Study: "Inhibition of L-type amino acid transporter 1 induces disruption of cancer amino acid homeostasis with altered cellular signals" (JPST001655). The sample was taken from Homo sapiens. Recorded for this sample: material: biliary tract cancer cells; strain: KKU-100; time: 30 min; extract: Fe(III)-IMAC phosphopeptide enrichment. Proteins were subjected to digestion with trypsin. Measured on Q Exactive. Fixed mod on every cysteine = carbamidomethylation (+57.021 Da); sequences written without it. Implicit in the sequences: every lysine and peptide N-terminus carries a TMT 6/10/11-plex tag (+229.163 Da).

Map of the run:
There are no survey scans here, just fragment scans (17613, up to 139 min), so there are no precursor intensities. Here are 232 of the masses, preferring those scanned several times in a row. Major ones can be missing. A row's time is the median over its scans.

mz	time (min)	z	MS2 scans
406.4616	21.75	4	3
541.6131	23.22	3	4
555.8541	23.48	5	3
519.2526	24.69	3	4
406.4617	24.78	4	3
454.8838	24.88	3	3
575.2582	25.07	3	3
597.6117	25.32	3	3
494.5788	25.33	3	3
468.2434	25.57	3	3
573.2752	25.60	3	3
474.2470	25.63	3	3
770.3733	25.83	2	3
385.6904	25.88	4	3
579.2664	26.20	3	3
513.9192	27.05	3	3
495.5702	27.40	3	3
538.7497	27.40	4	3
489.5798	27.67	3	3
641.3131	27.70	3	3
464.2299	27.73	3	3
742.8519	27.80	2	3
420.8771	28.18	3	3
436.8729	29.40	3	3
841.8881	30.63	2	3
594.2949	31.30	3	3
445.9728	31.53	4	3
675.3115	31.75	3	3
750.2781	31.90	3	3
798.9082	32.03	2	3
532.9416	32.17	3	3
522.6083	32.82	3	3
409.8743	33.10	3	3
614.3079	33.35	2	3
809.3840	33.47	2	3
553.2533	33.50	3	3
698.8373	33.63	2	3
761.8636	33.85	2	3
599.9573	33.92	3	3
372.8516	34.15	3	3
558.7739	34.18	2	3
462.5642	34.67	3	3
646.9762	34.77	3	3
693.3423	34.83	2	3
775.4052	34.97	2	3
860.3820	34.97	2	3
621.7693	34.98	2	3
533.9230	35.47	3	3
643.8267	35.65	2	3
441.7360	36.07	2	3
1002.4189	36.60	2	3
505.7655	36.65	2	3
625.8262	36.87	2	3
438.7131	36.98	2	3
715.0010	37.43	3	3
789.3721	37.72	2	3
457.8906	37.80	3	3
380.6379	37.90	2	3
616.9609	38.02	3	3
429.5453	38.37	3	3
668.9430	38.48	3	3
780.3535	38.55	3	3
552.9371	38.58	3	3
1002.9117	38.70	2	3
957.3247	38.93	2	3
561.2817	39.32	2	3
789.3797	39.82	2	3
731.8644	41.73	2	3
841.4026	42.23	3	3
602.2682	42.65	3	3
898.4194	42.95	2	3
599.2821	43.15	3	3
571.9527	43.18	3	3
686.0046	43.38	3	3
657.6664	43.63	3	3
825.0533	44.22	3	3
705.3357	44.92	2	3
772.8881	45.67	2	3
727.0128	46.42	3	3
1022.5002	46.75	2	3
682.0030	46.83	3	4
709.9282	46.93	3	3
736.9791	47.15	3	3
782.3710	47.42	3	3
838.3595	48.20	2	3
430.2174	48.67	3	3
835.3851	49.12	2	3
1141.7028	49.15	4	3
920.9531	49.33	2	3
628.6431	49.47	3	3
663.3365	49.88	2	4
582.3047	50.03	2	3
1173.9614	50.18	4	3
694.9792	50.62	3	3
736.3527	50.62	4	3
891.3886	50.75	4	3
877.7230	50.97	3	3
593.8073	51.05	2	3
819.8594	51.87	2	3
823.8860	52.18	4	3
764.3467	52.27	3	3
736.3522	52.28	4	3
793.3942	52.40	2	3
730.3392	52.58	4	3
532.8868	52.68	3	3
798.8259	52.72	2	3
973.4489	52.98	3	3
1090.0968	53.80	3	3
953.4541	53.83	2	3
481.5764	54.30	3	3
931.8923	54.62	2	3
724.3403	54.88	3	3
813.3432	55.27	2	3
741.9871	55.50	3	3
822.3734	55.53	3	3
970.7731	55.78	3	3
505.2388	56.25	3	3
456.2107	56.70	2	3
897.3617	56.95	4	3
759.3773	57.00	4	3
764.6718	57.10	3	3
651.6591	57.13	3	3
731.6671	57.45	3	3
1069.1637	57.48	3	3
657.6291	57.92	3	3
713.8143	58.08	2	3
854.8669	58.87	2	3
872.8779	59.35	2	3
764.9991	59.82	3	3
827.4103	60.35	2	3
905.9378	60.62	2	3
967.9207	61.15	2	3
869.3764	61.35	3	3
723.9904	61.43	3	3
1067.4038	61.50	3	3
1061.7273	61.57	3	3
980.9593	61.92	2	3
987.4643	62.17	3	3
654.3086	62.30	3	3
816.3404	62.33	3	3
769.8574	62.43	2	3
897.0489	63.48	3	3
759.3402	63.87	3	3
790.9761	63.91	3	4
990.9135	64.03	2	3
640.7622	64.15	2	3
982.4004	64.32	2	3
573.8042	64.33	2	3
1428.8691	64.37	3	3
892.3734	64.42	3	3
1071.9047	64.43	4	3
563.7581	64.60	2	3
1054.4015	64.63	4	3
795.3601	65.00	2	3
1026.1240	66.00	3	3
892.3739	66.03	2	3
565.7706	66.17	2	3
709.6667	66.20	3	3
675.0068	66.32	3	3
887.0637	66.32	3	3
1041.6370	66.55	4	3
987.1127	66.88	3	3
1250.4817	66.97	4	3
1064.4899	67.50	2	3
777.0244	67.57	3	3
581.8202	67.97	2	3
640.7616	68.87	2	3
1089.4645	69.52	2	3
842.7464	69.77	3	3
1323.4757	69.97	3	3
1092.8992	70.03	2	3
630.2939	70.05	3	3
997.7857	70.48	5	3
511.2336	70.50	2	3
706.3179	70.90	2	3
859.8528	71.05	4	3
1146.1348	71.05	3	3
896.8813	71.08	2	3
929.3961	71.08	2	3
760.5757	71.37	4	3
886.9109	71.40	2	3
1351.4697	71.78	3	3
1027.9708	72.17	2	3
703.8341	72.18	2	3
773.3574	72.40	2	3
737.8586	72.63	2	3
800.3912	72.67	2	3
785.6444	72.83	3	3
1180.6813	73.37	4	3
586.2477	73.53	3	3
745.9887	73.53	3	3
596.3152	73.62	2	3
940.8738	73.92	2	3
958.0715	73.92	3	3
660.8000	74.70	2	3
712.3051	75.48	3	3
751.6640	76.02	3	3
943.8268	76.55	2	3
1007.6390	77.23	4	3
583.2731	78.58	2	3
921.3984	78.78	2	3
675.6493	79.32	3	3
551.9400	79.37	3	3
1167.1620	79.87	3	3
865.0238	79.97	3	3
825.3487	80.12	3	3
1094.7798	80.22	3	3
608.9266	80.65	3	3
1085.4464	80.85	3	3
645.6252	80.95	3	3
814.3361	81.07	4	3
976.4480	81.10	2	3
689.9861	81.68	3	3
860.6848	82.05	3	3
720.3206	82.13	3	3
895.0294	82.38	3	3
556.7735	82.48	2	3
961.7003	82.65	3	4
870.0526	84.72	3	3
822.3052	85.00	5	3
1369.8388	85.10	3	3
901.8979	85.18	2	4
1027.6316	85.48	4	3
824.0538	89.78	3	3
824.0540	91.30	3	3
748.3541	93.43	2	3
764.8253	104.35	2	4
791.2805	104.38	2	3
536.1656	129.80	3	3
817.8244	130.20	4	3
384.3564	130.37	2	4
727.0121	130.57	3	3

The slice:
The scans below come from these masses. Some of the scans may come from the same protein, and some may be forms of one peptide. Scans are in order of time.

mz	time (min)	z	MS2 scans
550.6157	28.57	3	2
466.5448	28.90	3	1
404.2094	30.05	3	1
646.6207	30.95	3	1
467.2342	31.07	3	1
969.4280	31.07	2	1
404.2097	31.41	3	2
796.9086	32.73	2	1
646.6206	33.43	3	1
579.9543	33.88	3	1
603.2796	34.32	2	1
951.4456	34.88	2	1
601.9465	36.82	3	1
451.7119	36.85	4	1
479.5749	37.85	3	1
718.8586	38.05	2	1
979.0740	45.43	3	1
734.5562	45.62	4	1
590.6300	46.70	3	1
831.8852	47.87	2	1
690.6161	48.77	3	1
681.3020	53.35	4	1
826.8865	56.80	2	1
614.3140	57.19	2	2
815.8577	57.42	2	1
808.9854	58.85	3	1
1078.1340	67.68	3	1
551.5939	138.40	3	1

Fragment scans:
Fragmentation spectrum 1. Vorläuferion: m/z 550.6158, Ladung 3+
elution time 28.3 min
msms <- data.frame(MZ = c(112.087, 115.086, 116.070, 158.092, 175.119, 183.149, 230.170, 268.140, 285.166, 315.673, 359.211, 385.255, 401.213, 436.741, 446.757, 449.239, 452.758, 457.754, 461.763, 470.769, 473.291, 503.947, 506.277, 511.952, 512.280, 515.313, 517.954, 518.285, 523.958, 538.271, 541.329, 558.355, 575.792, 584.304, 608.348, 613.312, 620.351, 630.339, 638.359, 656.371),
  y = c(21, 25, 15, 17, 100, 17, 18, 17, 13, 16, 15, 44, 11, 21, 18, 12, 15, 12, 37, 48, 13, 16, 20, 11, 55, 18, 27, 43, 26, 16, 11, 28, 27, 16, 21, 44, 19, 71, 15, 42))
Peak identities:
y1 +R	175.119
y3 +PI	385.255
b1 +E	359.211
b2 +R	515.313
b3 +D	630.339
b3++	315.673
b5++ +QR	457.754
b6++ +P	506.277
y1-NH3	158.092
y6-H3PO4	638.359
y8-H3PO4++	461.763
b3-NH3	613.312
b5-NH3++	449.239
b8-H3PO4++	584.304
precursor-H3PO4+++	517.954
int QR	285.166
R-NH3 immonium	112.087
cleaved tag	230.170
precursor-H3PO4+++ 13C	518.285
Ranked matches:
* ERDQRPSS[Phospho]PIR | 0.95
Source protein: Zinc finger CCCH domain-containing protein 13 (ZC3H13, Q5T200)

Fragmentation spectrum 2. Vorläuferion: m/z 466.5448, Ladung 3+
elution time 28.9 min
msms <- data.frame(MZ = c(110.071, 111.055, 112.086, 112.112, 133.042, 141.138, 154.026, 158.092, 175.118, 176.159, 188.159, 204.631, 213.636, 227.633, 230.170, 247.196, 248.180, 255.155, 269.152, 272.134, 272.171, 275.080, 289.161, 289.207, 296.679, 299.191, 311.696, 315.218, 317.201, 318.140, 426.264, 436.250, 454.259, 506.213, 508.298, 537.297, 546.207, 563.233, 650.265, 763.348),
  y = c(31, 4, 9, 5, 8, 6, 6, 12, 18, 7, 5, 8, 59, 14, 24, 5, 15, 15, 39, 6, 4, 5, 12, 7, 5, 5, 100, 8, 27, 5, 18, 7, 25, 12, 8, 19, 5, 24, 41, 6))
Peak identities:
y1 +R	175.118
y3 +GG	289.161
y5 +GC	506.213
y6 +G	563.233
y7 +S	650.265
y8 +L	763.348
b1 +S	317.201
b2 +H	454.259
b2++	227.633
b3++ +T[Phospho]	318.140
y1-NH3	158.092
y3-NH3	272.134
y6-NH3	546.207
b2-H2O	436.250
b3-H3PO4	537.297
b3-H3PO4++	269.152
a1	289.207
a2	426.264
int GGC	275.080
H immonium	110.071
R-NH3 immonium	112.086
C(cam) immonium	133.042
cleaved tag	230.170
Ranked matches:
* SHT[Phospho]LSGGCGGR | 0.99
Source protein: Insulin receptor substrate 2 (IRS2, Q9Y4H2)

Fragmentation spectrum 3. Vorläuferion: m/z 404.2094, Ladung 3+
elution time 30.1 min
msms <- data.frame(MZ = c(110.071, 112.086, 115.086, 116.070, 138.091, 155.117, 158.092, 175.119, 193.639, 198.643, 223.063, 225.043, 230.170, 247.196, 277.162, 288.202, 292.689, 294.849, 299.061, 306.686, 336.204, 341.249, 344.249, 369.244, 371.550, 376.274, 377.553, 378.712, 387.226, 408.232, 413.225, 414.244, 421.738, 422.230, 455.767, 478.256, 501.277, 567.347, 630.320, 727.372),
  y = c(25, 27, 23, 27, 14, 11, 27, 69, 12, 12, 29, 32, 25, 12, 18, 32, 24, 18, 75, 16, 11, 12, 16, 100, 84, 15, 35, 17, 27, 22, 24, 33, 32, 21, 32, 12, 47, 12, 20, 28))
Peak identities:
y1 +R	175.119
y2 +I	288.202
b1++ +R	193.639
b3++ +PE	306.686
b5++ +SG	378.712
y1-NH3	158.092
y4-H3PO4	414.244
y5-H3PO4	501.277
y6-H3PO4	630.320
y7-H3PO4	727.372
b6-H3PO4++	413.225
precursor-H3PO4+++	371.550
R-NH3 immonium	112.086
cleaved tag	230.170
Ranked matches:
* RPESGS[Phospho]IR | 0.98
Source protein: SLIT-ROBO Rho GTPase-activating protein 2 (SRGAP2, O75044)

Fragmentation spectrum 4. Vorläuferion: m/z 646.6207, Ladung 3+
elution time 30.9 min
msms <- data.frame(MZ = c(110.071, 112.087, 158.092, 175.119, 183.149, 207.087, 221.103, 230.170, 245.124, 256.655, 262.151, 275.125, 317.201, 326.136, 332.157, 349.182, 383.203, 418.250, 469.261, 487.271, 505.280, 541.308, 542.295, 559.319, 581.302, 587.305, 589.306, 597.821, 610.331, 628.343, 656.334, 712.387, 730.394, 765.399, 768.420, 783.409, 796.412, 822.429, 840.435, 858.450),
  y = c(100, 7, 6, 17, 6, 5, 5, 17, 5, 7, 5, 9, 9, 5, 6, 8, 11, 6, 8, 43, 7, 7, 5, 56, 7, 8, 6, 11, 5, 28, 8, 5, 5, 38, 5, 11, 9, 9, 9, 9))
Peak identities:
y1 +R	175.119
y2 +S	262.151
y3 +S	349.182
y5 +PI	559.319
b1 +S	317.201
b2 +T	418.250
y1-NH3	158.092
y2-NH3	245.124
y3-NH3	332.157
y5-H2O	541.308
y5-NH3	542.295
y6-H3PO4	628.343
y7-H3PO4	765.399
y7-H3PO4++	383.203
b3-H3PO4	487.271
b6-H3PO4	712.387
b7-H3PO4	840.435
int HH	275.125
H immonium	110.071
R-NH3 immonium	112.087
cleaved tag	230.170
Ranked matches:
* STS[Phospho]PAGQHHS[Phospho]PISSR | 0.98
Source protein: Zinc finger CCCH domain-containing protein 13 (ZC3H13, Q5T200)

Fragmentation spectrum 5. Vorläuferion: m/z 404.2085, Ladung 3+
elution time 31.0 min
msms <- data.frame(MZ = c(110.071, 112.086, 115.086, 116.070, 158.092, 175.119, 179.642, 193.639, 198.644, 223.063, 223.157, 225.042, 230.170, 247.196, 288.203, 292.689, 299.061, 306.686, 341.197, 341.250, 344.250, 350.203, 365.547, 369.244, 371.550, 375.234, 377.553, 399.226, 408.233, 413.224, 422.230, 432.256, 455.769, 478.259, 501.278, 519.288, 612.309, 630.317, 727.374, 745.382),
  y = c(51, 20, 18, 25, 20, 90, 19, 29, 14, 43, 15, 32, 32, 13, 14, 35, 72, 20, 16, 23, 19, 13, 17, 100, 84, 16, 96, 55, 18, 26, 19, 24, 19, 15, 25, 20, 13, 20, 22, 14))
Same precursor as scan 3. A modification may sit on another residue here, which would move the fragments between the two sites. Shared peaks include that scan's b1++, b3++, y1 and y2.
Peak identities:
y1 +R	175.119
y2 +I	288.203
y3 +S	375.234
y4 +G	432.256
b1++ +R	193.639
b3++ +PE	306.686
y1-NH3	158.092
y5-H3PO4	501.278
y6-H3PO4	630.317
y7-H3PO4	727.374
b4-H3PO4++	341.197
b6-H3PO4++	413.224
precursor-H3PO4+++	371.550
R-NH3 immonium	112.086
cleaved tag	230.170
Ranked matches:
* RPES[Phospho]GSIR | 0.98
Source protein: SLIT-ROBO Rho GTPase-activating protein 2 (SRGAP2, O75044)

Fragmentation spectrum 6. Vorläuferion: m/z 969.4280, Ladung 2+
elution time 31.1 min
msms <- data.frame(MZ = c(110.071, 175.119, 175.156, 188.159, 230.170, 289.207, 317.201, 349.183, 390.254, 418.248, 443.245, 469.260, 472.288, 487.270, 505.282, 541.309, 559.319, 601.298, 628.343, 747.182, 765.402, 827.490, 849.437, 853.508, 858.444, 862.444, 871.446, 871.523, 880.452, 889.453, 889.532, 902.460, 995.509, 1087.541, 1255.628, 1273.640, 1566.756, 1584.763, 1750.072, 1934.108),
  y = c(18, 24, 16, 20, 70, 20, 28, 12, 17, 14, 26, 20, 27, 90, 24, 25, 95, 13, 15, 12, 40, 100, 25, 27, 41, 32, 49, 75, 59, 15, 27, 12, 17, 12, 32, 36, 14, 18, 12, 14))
The same neutral mass as scan 4, in a different charge state and at about the same time. The peaks in common include that scan's b1, b2, y1, y3 and y5.
Peak identities:
y1 +R	175.119
y3 +SS	349.183
y5 +PI	559.319
b1 +S	317.201
b2 +T	418.248
y5-H2O	541.309
y6-H3PO4	628.343
y7-H3PO4	765.402
y8-H3PO4	902.460
y10-H3PO4	1087.541
y12-H3PO4	1255.628
b3-H3PO4	487.270
a1	289.207
a2	390.254
H immonium	110.071
cleaved tag	230.170
Ranked matches:
* STS[Phospho]PAGQHHS[Phospho]PISSR | 0.95
Source protein: Zinc finger CCCH domain-containing protein 13 (ZC3H13, Q5T200)

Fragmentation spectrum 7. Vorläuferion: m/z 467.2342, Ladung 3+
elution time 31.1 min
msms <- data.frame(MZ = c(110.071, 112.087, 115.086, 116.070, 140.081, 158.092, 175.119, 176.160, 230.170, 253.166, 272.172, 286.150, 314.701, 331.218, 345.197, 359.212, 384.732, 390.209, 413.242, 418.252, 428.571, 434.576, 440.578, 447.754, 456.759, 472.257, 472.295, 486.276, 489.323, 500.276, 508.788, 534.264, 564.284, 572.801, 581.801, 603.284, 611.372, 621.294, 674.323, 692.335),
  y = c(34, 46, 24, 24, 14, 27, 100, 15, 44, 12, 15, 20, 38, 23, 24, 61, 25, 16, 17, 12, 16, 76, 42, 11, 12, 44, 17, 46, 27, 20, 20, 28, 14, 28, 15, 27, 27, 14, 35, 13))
Peak identities:
y1 +R	175.119
y3 +SQ	390.209
y5 +GS	534.264
b1 +E	359.212
b2 +L	472.295
b3++ +R	314.701
y1-NH3	158.092
y2-NH3	286.150
y6-H3PO4	603.284
y7-H3PO4	674.323
y9-H3PO4++	472.257
b3-NH3	611.372
b5-H3PO4++	384.732
b6-H3PO4++	413.242
b7-H3PO4++	456.759
b8-H3PO4++	500.276
a1	331.218
precursor-H3PO4+++	434.576
R-NH3 immonium	112.087
cleaved tag	230.170
Ranked matches:
* ELRAS[Phospho]GSSQR | 0.98
Source protein: Abasic site processing protein HMCES (HMCES, Q96FZ2)

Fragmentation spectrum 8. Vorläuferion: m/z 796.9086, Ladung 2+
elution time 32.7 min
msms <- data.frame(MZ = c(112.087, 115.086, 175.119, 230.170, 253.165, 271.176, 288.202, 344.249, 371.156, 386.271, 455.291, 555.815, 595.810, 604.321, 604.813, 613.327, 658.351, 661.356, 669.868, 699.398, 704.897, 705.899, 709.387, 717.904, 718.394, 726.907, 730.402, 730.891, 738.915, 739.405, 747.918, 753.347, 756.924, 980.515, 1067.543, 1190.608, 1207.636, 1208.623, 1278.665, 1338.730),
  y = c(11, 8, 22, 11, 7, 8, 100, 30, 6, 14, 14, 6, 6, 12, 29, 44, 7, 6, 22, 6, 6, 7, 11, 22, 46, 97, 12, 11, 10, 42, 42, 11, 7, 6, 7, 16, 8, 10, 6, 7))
Peak identities:
y1 +R	175.119
y2 +L	288.202
y6	658.351
b1 +R	386.271
y2-NH3	271.176
b2-H3PO4	455.291
b9-H3PO4	1207.636
b9-H3PO4++	604.321
precursor-H3PO4++	747.918
int PTGD	371.156
R-NH3 immonium	112.087
cleaved tag	230.170
Ranked matches:
* RS[Phospho]PERPTGDLR | 0.90
* RSPERPT[Phospho]GDLR | 0.10
Source protein: Zinc finger CCCH domain-containing protein 13 (ZC3H13, Q5T200)

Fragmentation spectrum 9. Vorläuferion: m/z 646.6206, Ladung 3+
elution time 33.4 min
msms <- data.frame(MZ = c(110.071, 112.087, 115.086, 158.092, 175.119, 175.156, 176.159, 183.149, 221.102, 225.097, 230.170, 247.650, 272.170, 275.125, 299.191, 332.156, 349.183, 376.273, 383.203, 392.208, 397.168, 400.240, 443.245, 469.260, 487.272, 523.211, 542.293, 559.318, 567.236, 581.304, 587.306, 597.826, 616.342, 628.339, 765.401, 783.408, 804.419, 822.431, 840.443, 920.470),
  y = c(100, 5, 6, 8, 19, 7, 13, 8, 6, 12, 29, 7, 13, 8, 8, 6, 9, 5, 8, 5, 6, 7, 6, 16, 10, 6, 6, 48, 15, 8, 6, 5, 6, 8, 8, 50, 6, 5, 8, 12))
Same precursor as scan 4, but 2 min later. A modification may sit on another residue here, which would move the fragments between the two sites. Shared peaks include that scan's y1, y3 and y5.
Peak identities:
y1 +R	175.119
y3 +SS	349.183
y5 +PI	559.318
b1 +S[Phospho]	397.168
y1-NH3	158.092
y3-NH3	332.156
y5-NH3	542.293
y6-H3PO4	628.339
y7-H3PO4	765.401
y7-H3PO4++	383.203
b2-H3PO4	400.240
b3-H3PO4	487.272
b3-H2O	567.236
b7-H3PO4	840.443
int HH	275.125
H immonium	110.071
R-NH3 immonium	112.087
cleaved tag	230.170
Ranked matches:
* S[Phospho]TSPAGQHHS[Phospho]PISSR | 0.75
* S[Phospho]TS[Phospho]PAGQHHSPISSR | 0.15
Source protein: Zinc finger CCCH domain-containing protein 13 (ZC3H13, Q5T200)

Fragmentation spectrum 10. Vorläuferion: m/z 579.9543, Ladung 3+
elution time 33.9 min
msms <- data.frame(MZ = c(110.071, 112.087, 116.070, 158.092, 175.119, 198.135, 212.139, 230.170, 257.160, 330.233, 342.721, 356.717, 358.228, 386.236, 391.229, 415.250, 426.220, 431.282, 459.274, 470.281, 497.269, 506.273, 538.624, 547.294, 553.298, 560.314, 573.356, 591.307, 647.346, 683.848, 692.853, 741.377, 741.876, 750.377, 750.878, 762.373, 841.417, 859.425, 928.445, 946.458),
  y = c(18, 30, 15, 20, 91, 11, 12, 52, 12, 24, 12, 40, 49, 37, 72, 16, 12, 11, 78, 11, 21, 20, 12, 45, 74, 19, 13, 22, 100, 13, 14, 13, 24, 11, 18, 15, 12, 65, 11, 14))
Peak identities:
y1 +R	175.119
y5	560.314
y6 +S	647.346
y7 +D	762.373
y8 +P	859.425
b1 +Q	358.228
b2 +T	459.274
b4++ +PR	356.717
y1-NH3	158.092
y2-NH3	257.160
y8-H2O	841.417
y9-H3PO4	928.445
b5-H3PO4++	391.229
b7-H3PO4++	497.269
b9-H3PO4++	591.307
b11-H3PO4++	683.848
a1	330.233
a2	431.282
precursor-H3PO4+++	547.294
R-NH3 immonium	112.087
cleaved tag	230.170
Ranked matches:
* QTPRS[Phospho]PDSTANVR | 0.90
* QT[Phospho]PRSPDSTANVR | 0.05
Source protein: SLIT-ROBO Rho GTPase-activating protein 2 (SRGAP2, O75044) (or a close relative)

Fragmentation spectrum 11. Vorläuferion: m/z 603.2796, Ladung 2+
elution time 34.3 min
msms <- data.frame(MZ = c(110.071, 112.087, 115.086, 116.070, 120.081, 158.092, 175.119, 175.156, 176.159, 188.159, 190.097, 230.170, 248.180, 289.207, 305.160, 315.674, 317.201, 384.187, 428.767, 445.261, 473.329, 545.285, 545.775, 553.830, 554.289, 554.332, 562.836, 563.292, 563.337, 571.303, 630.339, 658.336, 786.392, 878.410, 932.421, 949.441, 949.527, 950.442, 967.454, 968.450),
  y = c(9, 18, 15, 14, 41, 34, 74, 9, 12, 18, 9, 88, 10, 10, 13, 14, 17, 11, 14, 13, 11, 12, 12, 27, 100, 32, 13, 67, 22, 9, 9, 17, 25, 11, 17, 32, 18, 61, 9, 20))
Peak identities:
y1 +R	175.119
b1 +S	317.201
b2 +Q	445.261
y1-NH3	158.092
y2-NH3	305.160
b4-H3PO4	571.303
b5-H3PO4	658.336
b6-H3PO4	786.392
a1	289.207
precursor-H3PO4++	554.289
R-NH3 immonium	112.087
F immonium	120.081
cleaved tag	230.170
Ranked matches:
* SQGS[Phospho]SQFR | 0.60
* SQGSS[Phospho]QFR | 0.35
Source protein: Serine/threonine-protein phosphatase 2A 56 kDa regulatory subunit alpha isoform (PPP2R5A, Q15172)

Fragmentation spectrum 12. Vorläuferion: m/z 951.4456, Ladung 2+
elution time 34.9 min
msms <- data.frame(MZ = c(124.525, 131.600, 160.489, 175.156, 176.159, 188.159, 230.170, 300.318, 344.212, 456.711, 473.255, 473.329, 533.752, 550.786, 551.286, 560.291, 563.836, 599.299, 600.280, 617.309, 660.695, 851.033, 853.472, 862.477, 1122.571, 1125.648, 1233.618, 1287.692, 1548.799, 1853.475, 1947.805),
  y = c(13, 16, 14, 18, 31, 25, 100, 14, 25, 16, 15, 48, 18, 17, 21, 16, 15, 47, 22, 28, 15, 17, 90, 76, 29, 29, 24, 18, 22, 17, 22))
Peak identities:
y2 +PK	473.329
b1 +N	344.212
b2 +E	473.255
b4 +GS	617.309
b4-H2O	599.299
b4-NH3	600.280
cleaved tag	230.170
Ranked matches:
* NEGSPS[Phospho]PRQS[Phospho]PK | 0.90
Source protein: Zinc finger CCCH domain-containing protein 13 (ZC3H13, Q5T200)

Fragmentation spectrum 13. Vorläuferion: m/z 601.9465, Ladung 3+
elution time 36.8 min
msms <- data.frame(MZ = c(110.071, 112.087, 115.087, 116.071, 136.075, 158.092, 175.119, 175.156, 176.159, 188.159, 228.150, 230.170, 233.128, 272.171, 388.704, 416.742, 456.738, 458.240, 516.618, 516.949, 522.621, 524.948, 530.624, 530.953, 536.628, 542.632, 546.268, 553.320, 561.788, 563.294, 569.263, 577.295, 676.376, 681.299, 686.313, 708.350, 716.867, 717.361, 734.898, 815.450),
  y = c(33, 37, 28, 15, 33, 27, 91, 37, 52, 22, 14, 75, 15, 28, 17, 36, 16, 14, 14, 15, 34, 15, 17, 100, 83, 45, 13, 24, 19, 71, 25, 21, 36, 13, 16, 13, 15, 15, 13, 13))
Peak identities:
y1 +R	175.119
y4 +PYQ	563.294
y5 +L	676.376
y6++ +R	416.742
y1-NH3	158.092
y4-NH3	546.268
y6-NH3	815.450
y9-H3PO4++	577.295
b2-H3PO4++	228.150
H immonium	110.071
R-NH3 immonium	112.087
Y immonium	136.075
cleaved tag	230.170
Ranked matches:
* S[Phospho]RS[Phospho]HDRLPYQR | 0.99
Source protein: Dual specificity protein kinase CLK3 (CLK3, P49761)

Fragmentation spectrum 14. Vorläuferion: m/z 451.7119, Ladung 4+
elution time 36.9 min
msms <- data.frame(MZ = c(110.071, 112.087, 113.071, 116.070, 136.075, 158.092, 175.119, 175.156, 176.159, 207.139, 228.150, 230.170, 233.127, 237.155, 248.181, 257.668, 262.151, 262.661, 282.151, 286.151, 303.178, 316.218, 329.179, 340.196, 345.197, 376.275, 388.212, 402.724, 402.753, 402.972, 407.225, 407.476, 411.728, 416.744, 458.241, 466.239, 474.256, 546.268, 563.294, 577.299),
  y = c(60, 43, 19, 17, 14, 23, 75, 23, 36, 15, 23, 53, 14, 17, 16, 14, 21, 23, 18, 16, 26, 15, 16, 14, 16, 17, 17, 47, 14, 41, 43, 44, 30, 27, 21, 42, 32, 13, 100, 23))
The same neutral mass as scan 13, in a different charge state and at about the same time. Recurring here: scan 13's y1, y4 and y6++.
Peak identities:
y1 +R	175.119
y2 +Q	303.178
y3 +Y	466.239
y4 +P	563.294
y4++	282.151
y6++ +RL	416.744
y7++ +D	474.256
y1-NH3	158.092
y2-NH3	286.151
y4-NH3	546.268
y9-H3PO4++	577.299
b2-H3PO4++	228.150
H immonium	110.071
R-NH3 immonium	112.087
Y immonium	136.075
cleaved tag	230.170
Ranked matches:
* S[Phospho]RS[Phospho]HDRLPYQR | 0.99
Source protein: Dual specificity protein kinase CLK3 (CLK3, P49761)

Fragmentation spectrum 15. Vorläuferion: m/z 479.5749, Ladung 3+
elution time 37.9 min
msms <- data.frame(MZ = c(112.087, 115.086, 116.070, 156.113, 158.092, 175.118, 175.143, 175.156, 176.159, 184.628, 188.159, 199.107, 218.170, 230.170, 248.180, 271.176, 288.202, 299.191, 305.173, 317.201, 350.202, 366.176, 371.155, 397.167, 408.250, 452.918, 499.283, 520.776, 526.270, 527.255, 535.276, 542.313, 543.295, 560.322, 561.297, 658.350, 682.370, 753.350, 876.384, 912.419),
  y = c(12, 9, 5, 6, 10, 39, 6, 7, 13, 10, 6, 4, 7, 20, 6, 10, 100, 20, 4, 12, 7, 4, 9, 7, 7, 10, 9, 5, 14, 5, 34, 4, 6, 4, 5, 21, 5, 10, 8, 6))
Against scan 8, this peptide measures about 156.10 Da lighter. The peaks in common include that scan's y1, y2 and y6.
Peak identities:
y1 +R	175.118
y2 +L	288.202
y5 +TGD	561.297
y6 +P	658.350
y9++ +PER	520.776
b1 +S[Phospho]	397.167
y1-NH3	158.092
y2-NH3	271.176
b8-H3PO4++	526.270
int PT	199.107
int PTGD	371.155
R-NH3 immonium	112.087
cleaved tag	230.170
Ranked matches:
* S[Phospho]PERPTGDLR | 0.90
* SPERPT[Phospho]GDLR | 0.10
Source protein: Zinc finger CCCH domain-containing protein 13 (ZC3H13, Q5T200)

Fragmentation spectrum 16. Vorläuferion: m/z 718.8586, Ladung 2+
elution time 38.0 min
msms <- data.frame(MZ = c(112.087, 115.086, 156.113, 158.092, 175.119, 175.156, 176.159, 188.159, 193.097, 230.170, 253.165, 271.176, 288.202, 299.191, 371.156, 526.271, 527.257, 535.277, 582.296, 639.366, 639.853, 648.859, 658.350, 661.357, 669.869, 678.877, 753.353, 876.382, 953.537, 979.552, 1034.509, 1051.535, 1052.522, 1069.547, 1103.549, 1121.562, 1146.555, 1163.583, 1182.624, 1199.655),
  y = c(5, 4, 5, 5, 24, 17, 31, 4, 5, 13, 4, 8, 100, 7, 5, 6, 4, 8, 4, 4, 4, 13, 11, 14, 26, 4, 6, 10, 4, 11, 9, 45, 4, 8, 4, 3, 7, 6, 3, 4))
Same neutral mass as scan 15, in a different charge state and at about the same time. Recurring here: that scan's y1, y2 and y6.
Peak identities:
y1 +R	175.119
y2 +L	288.202
y6	658.350
y1-NH3	158.092
y2-NH3	271.176
b8-H3PO4	1051.535
b8-H3PO4++	526.271
precursor-H3PO4++	669.869
int PTGD	371.156
R-NH3 immonium	112.087
cleaved tag	230.170
Ranked matches:
* S[Phospho]PERPTGDLR | 0.90
Source protein: Zinc finger CCCH domain-containing protein 13 (ZC3H13, Q5T200)

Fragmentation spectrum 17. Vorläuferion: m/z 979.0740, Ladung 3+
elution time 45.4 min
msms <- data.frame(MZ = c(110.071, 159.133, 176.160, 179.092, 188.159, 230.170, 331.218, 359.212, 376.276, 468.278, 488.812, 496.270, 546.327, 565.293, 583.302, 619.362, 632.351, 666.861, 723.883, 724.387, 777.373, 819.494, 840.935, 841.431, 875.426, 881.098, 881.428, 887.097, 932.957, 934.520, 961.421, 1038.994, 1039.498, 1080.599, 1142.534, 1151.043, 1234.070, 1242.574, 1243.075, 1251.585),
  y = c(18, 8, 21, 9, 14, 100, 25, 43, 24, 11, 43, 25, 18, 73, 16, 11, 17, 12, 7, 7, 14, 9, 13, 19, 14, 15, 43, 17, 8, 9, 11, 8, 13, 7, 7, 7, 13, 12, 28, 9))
Peak identities:
y1 +K	376.276
y3 +NE	619.362
y4++ +K	488.812
y5++ +D	546.327
y7++ +GD	632.351
b1 +E	359.212
b2 +H	496.270
y8-H3PO4++	666.861
y9-H3PO4++	723.883
y11-H3PO4++	840.935
b3-H3PO4	565.293
b5-H3PO4	777.373
a1	331.218
a2	468.278
H immonium	110.071
cleaved tag	230.170
y9-H3PO4++ 13C	724.387
y11-H3PO4++ 13C	841.431
Ranked matches:
* EHS[Phospho]PDS[Phospho]DAYNS[Phospho]GDDKNEK | 0.75
* EHSPDS[Phospho]DAY[Phospho]NS[Phospho]GDDKNEK | 0.15
* EHS[Phospho]PDSDAY[Phospho]NS[Phospho]GDDKNEK | 0.05
Source protein: Zinc finger CCCH domain-containing protein 13 (ZC3H13, Q5T200)

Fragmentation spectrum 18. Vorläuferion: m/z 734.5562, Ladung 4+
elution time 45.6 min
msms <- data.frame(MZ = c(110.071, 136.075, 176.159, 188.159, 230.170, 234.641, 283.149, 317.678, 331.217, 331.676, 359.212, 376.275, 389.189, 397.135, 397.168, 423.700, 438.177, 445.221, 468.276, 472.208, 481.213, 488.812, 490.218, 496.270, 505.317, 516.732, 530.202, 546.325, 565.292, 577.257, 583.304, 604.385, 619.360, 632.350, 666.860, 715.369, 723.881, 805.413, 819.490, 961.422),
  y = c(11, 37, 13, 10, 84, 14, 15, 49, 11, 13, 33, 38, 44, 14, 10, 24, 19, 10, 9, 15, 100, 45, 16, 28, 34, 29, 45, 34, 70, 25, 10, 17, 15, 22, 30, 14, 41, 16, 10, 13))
Peak identities:
y1 +K	376.275
y2 +E	505.317
y3 +N	619.360
y4++ +K	488.812
y5++ +D	546.325
y7++ +GD	632.350
b1 +E	359.212
b2 +H	496.270
b5++ +S[Phospho]PD	438.177
y8-H3PO4++	666.860
y9-H3PO4++	723.881
y10-H3PO4++	805.413
b3-H3PO4	565.292
b3-H3PO4++	283.149
b4-H3PO4++	331.676
b5-H3PO4++	389.189
b7-H3PO4++	530.202
a1	331.217
a2	468.276
H immonium	110.071
Y immonium	136.075
cleaved tag	230.170
Ranked matches:
* EHS[Phospho]PDS[Phospho]DAYNS[Phospho]GDDKNEK | 0.95
Source protein: Zinc finger CCCH domain-containing protein 13 (ZC3H13, Q5T200)

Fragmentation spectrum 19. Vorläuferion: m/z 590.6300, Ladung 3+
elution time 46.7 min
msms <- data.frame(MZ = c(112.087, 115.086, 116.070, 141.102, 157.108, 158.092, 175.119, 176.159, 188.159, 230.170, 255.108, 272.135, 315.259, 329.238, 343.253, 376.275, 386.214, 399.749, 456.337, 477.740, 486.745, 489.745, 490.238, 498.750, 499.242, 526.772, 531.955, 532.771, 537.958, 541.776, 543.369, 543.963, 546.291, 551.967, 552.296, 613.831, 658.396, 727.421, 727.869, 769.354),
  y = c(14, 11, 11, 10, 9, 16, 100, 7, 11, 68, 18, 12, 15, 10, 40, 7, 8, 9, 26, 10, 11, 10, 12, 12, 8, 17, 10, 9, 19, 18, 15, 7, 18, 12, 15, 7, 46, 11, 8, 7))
Peak identities:
y1 +R	175.119
b1 +L	343.253
b2 +I	456.337
b3 +S	543.369
b4 +D	658.396
y1-H2O	157.108
y1-NH3	158.092
y2-H2O	272.135
b5-H3PO4	727.421
b9-H3PO4++	613.831
a1	315.259
R-NH3 immonium	112.087
cleaved tag	230.170
Ranked matches:
* LISDS[Phospho]VERDRDR | 0.95
Source protein: Zinc finger CCCH domain-containing protein 13 (ZC3H13, Q5T200)

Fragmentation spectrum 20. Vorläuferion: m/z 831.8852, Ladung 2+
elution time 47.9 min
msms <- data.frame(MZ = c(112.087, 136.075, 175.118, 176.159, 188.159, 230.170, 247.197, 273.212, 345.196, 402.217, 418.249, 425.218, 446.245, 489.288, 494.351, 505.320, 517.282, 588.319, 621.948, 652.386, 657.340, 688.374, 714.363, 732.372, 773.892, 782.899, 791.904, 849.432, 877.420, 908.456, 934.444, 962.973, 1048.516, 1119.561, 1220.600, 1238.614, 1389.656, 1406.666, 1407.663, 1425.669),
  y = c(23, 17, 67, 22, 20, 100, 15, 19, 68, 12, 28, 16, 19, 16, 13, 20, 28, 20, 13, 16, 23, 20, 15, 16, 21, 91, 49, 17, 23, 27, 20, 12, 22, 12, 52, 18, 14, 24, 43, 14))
Peak identities:
y1 +R	175.118
y6	688.374
y8 +GY	908.456
b1 +D	345.196
b2 +T	446.245
b3 +A	517.282
b4 +A	588.319
y10-H3PO4	1048.516
y11-H3PO4	1119.561
y12-H3PO4	1220.600
b5-H3PO4	657.340
b6-H3PO4	714.363
b7-H3PO4	877.420
b8-H3PO4	934.444
a2	418.249
a3	489.288
precursor-H3PO4++	782.899
R-NH3 immonium	112.087
Y immonium	136.075
cleaved tag	230.170
Ranked matches:
* DTAAS[Phospho]GYGTQNIR | 0.99
Source protein: Nitric oxide synthase-interacting protein (NOSIP, Q9Y314)

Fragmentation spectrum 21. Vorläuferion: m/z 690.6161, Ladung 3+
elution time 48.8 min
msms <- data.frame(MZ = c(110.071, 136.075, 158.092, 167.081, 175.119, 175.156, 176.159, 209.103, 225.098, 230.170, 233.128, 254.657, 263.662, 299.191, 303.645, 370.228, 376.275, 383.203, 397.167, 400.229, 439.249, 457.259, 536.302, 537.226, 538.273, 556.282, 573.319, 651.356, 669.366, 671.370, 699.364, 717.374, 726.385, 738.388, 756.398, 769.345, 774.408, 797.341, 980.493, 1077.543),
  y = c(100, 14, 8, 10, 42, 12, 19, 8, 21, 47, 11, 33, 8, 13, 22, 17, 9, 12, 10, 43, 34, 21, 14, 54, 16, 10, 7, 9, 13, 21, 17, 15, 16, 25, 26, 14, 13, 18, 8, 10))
Peak identities:
y1 +R	175.119
y3 +PQ	400.229
b1 +S[Phospho]	397.167
y1-NH3	158.092
y3-NH3	383.203
y5-H3PO4	556.282
y6-H3PO4	669.366
y7-H3PO4	756.398
y9-H3PO4	980.493
y10-H3PO4	1077.543
b2-H3PO4	370.228
b3-H3PO4	537.226
b5-H3PO4	797.341
int SH	225.098
H immonium	110.071
Y immonium	136.075
cleaved tag	230.170
Ranked matches:
* S[Phospho]AS[Phospho]PYPSHSLSS[Phospho]PQR | 0.80
* S[Phospho]AS[Phospho]PYPSHSLS[Phospho]SPQR | 0.10
* S[Phospho]ASPY[Phospho]PSHSLSS[Phospho]PQR | 0.05
Source protein: Zinc finger CCCH domain-containing protein 13 (ZC3H13, Q5T200)

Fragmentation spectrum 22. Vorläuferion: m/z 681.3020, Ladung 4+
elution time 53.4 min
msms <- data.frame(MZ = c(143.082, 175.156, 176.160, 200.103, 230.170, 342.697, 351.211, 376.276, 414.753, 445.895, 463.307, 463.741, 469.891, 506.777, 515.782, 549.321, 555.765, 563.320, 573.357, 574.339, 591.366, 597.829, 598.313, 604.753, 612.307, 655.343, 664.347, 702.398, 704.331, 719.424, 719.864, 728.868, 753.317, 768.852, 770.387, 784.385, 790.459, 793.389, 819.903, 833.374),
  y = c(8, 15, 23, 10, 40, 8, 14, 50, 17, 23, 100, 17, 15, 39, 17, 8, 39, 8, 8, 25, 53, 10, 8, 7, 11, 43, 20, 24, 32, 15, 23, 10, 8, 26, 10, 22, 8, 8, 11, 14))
Peak identities:
y1 +K	376.276
y2 +S	463.307
y3 +Q	591.366
y4 +Q	719.424
y5 +A	790.459
b4++	463.741
b6++ +S[Phospho]D	604.753
y3-H2O	573.357
y3-NH3	574.339
y4-NH3	702.398
y4-H2O++	351.211
b4-H3PO4++	414.753
b6-H3PO4++	555.765
b7-H3PO4++	612.307
b9-H3PO4++	753.317
int AA	143.082
int AQ	200.103
cleaved tag	230.170
Ranked matches:
* S[Phospho]KGDS[Phospho]DIS[Phospho]DEEAAQQSK | 0.95
Source protein: Zinc finger CCCH domain-containing protein 13 (ZC3H13, Q5T200)

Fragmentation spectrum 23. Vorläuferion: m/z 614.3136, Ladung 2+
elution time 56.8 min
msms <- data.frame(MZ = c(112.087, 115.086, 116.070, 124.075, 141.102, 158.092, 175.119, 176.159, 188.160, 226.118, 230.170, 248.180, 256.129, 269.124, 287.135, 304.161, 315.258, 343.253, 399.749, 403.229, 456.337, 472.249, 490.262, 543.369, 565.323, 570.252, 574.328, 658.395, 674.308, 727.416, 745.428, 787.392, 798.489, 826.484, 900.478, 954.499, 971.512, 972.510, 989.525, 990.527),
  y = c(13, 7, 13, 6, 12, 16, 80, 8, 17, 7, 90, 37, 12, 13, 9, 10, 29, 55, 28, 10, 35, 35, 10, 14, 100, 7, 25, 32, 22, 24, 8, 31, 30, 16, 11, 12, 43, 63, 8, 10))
Relative to scan 19, the neutral mass is about 542.26 Da lighter. Recurring here: that scan's b1, b2, b3, b4 and y1.
Peak identities:
y1 +R	175.119
y2 +E	304.161
y3 +V	403.229
b1 +L	343.253
b2 +I	456.337
b3 +S	543.369
b4 +D	658.395
y1-NH3	158.092
y2-NH3	287.135
y4-H3PO4	472.249
y6-H3PO4	674.308
y7-H3PO4	787.392
b5-H3PO4	727.416
b6-H3PO4	826.484
a1	315.258
precursor-H3PO4++	565.323
R-NH3 immonium	112.087
cleaved tag	230.170
Ranked matches:
* LISDS[Phospho]VER | 0.99
Source protein: Zinc finger CCCH domain-containing protein 13 (ZC3H13, Q5T200)

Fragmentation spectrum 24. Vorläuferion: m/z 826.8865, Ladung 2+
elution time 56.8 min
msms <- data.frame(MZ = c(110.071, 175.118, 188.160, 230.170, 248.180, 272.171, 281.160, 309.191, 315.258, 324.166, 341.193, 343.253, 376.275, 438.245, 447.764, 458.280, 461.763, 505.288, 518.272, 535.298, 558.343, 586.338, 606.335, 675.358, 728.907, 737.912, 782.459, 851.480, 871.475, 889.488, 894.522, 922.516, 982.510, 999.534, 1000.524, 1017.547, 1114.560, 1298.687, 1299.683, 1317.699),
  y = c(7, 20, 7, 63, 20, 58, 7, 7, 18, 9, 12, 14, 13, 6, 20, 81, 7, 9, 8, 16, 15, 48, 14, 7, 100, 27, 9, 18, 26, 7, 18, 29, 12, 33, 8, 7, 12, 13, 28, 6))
Peak identities:
y1 +R	175.118
y2 +P	272.171
b1 +L	343.253
b2 +D	458.280
b3 +Q	586.338
b5 +PV	782.459
y3-H3PO4	341.193
y4-H3PO4	438.245
y5-H3PO4	535.298
y6-H3PO4	606.335
b6-H3PO4	851.480
b7-H3PO4	922.516
a1	315.258
a3	558.343
cleaved tag	230.170
Ranked matches:
* LDQPVS[Phospho]APPS[Phospho]PR | 0.99
Source protein: Coiled-coil domain-containing protein 6 (CCDC6, Q16204)

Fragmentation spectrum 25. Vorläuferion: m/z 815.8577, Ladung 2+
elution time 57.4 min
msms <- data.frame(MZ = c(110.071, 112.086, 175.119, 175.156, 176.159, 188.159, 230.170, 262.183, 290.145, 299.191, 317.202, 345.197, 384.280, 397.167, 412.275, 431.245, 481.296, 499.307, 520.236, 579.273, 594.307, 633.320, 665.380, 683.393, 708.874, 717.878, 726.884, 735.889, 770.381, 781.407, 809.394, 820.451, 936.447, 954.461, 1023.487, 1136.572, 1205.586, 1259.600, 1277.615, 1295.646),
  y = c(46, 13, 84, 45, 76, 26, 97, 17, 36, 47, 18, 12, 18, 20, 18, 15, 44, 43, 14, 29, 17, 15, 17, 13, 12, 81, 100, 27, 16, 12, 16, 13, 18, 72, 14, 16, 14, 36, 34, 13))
Peak identities:
y1 +R	175.119
y2 +D	290.145
y4 +TE	520.236
y5 +L	633.320
y6 +H	770.381
y8 +PS	954.461
b1 +S[Phospho]	397.167
y8-H2O	936.447
y9-H3PO4	1023.487
y10-H3PO4	1136.572
b2-H3PO4	412.275
b3-H3PO4	579.273
H immonium	110.071
R-NH3 immonium	112.086
cleaved tag	230.170
Ranked matches:
* S[Phospho]LS[Phospho]PSHLTEDR | 0.70
* S[Phospho]LSPS[Phospho]HLTEDR | 0.25
Source protein: Zinc finger CCCH domain-containing protein 13 (ZC3H13, Q5T200)

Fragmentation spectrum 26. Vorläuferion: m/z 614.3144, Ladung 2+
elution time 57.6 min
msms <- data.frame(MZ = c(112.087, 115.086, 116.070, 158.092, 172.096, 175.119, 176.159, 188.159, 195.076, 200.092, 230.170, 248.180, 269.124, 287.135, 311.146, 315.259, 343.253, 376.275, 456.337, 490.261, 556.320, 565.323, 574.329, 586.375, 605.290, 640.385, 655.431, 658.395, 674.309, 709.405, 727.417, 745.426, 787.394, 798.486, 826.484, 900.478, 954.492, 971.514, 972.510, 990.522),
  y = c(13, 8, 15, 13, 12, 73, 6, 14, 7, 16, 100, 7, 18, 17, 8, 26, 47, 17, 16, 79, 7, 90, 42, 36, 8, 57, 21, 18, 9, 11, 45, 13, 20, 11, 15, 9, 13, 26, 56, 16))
The same precursor as scan 23. A modification may sit on another residue here, which would move the fragments between the two sites. Shared peaks include that scan's b1, b2 and y1.
Peak identities:
y1 +R	175.119
y4 +SVE	490.261
y5 +D	605.290
b1 +L	343.253
b2 +I	456.337
y1-NH3	158.092
y2-NH3	287.135
y6-H3PO4	674.309
y7-H3PO4	787.394
b4-H3PO4	640.385
b5-H3PO4	727.417
b6-H3PO4	826.484
a1	315.259
precursor-H3PO4++	565.323
R-NH3 immonium	112.087
cleaved tag	230.170
Ranked matches:
* LIS[Phospho]DSVER | 0.95
Source protein: Zinc finger CCCH domain-containing protein 13 (ZC3H13, Q5T200)

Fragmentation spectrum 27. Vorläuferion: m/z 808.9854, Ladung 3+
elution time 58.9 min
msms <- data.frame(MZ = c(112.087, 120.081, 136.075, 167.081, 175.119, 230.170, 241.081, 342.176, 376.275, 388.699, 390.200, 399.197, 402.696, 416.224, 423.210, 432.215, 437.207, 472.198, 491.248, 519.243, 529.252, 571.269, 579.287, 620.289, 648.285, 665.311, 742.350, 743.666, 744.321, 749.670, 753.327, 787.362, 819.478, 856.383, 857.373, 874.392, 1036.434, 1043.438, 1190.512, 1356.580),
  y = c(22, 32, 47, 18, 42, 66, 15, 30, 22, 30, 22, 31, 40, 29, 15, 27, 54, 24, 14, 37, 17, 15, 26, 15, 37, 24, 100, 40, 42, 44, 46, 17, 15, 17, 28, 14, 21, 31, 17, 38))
Peak identities:
y1 +R	175.119
y4 +GPS	416.224
y5 +Y	579.287
y6 +Y	742.350
y7 +D	857.373
y9 +GE	1043.438
y10 +F	1190.512
b1 +C	390.200
b2 +E	519.243
b3 +E	648.285
b4++ +R	402.696
y3-NH3	342.176
y4-NH3	399.197
y12-H3PO4	1356.580
b4-NH3	787.362
b5-H3PO4++	437.207
a2	491.248
a3	620.289
R-NH3 immonium	112.087
F immonium	120.081
Y immonium	136.075
cleaved tag	230.170
Ranked matches:
* CEERS[Phospho]PS[Phospho]FGEDYYGPSR | 0.99
Source protein: Dual specificity protein kinase CLK3 (CLK3, P49761)

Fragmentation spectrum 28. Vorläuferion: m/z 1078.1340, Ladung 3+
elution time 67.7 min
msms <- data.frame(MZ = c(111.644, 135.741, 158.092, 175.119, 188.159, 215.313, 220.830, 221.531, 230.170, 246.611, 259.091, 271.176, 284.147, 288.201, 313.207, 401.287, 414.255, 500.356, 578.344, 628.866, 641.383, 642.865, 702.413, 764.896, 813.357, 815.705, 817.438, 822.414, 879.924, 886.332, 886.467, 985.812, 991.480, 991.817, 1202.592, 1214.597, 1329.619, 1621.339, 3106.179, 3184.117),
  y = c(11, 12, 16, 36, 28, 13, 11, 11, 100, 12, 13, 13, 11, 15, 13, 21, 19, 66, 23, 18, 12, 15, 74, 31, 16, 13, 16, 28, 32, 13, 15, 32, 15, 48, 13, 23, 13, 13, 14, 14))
Peak identities:
y1 +R	175.119
y2 +I	288.201
y3 +L	401.287
y4 +V	500.356
y6 +SD	702.413
y7 +D	817.438
y1-NH3	158.092
y2-NH3	271.176
y8-H3PO4	886.467
cleaved tag	230.170
Ranked matches:
* M[Oxidation]ENLKEEEDDDS[Phospho]STAS[Phospho]DSDVLIR | 0.40
* M[Oxidation]ENLKEEEDDDSS[Phospho]TAS[Phospho]DSDVLIR | 0.25
* M[Oxidation]ENLKEEEDDDSST[Phospho]AS[Phospho]DSDVLIR | 0.15
* other | 0.20
Source protein: Transmembrane protein 104 (TMEM104, Q8NE00), if the peptide is right

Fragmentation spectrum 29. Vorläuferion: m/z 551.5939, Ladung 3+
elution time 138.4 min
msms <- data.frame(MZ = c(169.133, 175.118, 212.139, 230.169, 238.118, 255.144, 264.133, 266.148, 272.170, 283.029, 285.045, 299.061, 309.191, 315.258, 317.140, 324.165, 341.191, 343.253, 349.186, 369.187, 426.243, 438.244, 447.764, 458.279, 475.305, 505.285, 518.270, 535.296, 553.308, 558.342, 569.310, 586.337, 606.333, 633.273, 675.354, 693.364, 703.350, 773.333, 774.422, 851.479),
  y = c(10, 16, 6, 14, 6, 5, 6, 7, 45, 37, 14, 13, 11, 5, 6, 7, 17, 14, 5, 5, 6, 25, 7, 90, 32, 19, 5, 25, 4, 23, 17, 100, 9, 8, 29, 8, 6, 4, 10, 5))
The same neutral mass as scan 24, at another charge, but 82 min later. Shared peaks include scan 24's b1, b2, b3, y1 and y2.
Peak identities:
y1 +R	175.118
y2 +P	272.170
y5 +PPS[Phospho]	633.273
y5++	317.140
b1 +L	343.253
b2 +D	458.279
b3 +Q	586.337
y2-NH3	255.144
y3-H3PO4	341.191
y4-H3PO4	438.244
y5-H3PO4	535.296
y6-H3PO4	606.333
y7-H3PO4	773.333
b3-NH3	569.310
b6-H3PO4	851.479
a1	315.258
a3	558.342
int APP	266.148
cleaved tag	230.169
Ranked matches:
* LDQPVS[Phospho]APPS[Phospho]PR | 0.99
Source protein: Coiled-coil domain-containing protein 6 (CCDC6, Q16204)

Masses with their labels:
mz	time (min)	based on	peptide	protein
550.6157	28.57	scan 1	ERDQRPSS[Phospho]PIR	ZC3H13
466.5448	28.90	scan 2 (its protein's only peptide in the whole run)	SHT[Phospho]LSGGCGGR	IRS2 (rests on one peptide)
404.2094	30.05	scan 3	RPESGS[Phospho]IR	SRGAP2
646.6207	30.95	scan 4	STS[Phospho]PAGQHHS[Phospho]PISSR	ZC3H13
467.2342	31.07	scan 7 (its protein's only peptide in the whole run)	ELRAS[Phospho]GSSQR	HMCES (rests on one peptide)
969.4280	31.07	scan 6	STS[Phospho]PAGQHHS[Phospho]PISSR	ZC3H13
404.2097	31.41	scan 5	RPES[Phospho]GSIR	SRGAP2
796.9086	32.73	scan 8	RS[Phospho]PERPTGDLR (site uncertain)	ZC3H13
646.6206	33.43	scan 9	S[Phospho]TSPAGQHHS[Phospho]PISSR (site uncertain)	ZC3H13
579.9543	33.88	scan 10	QTPRS[Phospho]PDSTANVR (site uncertain)	SRGAP2 (or a close relative)
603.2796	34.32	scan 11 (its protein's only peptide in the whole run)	SQGS[Phospho]SQFR (site uncertain)	PPP2R5A (rests on one peptide)
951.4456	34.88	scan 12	NEGSPS[Phospho]PRQS[Phospho]PK	ZC3H13
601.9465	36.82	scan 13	S[Phospho]RS[Phospho]HDRLPYQR	CLK3
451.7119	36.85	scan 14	S[Phospho]RS[Phospho]HDRLPYQR	CLK3
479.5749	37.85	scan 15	S[Phospho]PERPTGDLR (site uncertain)	ZC3H13
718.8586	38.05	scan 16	S[Phospho]PERPTGDLR	ZC3H13
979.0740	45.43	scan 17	EHS[Phospho]PDS[Phospho]DAYNS[Phospho]GDDKNEK (site uncertain)	ZC3H13
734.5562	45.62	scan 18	EHS[Phospho]PDS[Phospho]DAYNS[Phospho]GDDKNEK	ZC3H13
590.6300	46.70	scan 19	LISDS[Phospho]VERDRDR	ZC3H13
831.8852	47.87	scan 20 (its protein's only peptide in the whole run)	DTAAS[Phospho]GYGTQNIR	NOSIP (rests on one peptide)
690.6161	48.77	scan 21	S[Phospho]AS[Phospho]PYPSHSLSS[Phospho]PQR (site uncertain)	ZC3H13
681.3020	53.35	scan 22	S[Phospho]KGDS[Phospho]DIS[Phospho]DEEAAQQSK	ZC3H13
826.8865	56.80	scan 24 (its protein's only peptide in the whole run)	LDQPVS[Phospho]APPS[Phospho]PR	CCDC6 (rests on one peptide)
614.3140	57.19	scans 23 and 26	LISDS[Phospho]VER	ZC3H13
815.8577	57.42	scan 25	S[Phospho]LS[Phospho]PSHLTEDR (site uncertain)	ZC3H13
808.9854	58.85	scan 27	CEERS[Phospho]PS[Phospho]FGEDYYGPSR	CLK3
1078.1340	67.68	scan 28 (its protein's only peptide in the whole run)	M[Oxidation]ENLKEEEDDDS[Phospho]STAS[Phospho]DSDVLIR (only a guess)	TMEM104, if the peptide is right (rests on one peptide)
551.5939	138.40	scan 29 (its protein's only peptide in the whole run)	LDQPVS[Phospho]APPS[Phospho]PR	CCDC6 (rests on one peptide)

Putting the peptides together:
- Scans 1, 4, 6, 8, 9, 12, 15, 16, 17, 18, 19, 21, 22, 23, 25 and 26: 11 peptides of Zinc finger CCCH domain-containing protein 13 (ZC3H13, Q5T200). These scans cover residues 76-86, 316-330, 370-384, 636-646, 828-839, 843-860, 875-885, 1010-1026 and 1362-1373 of its 1668 residues.
- Scans 3, 5 and 10: 2 peptides of SLIT-ROBO Rho GTPase-activating protein 2 (SRGAP2, O75044). These scans cover residues 202-214 and 840-847 of its 1071 residues. 1 of the peptides could also come from a close relative.
- Scans 13, 14 and 27: 2 peptides of Dual specificity protein kinase CLK3 (CLK3, P49761). These scans cover residues 49-59 and 72-88 of its 490 residues.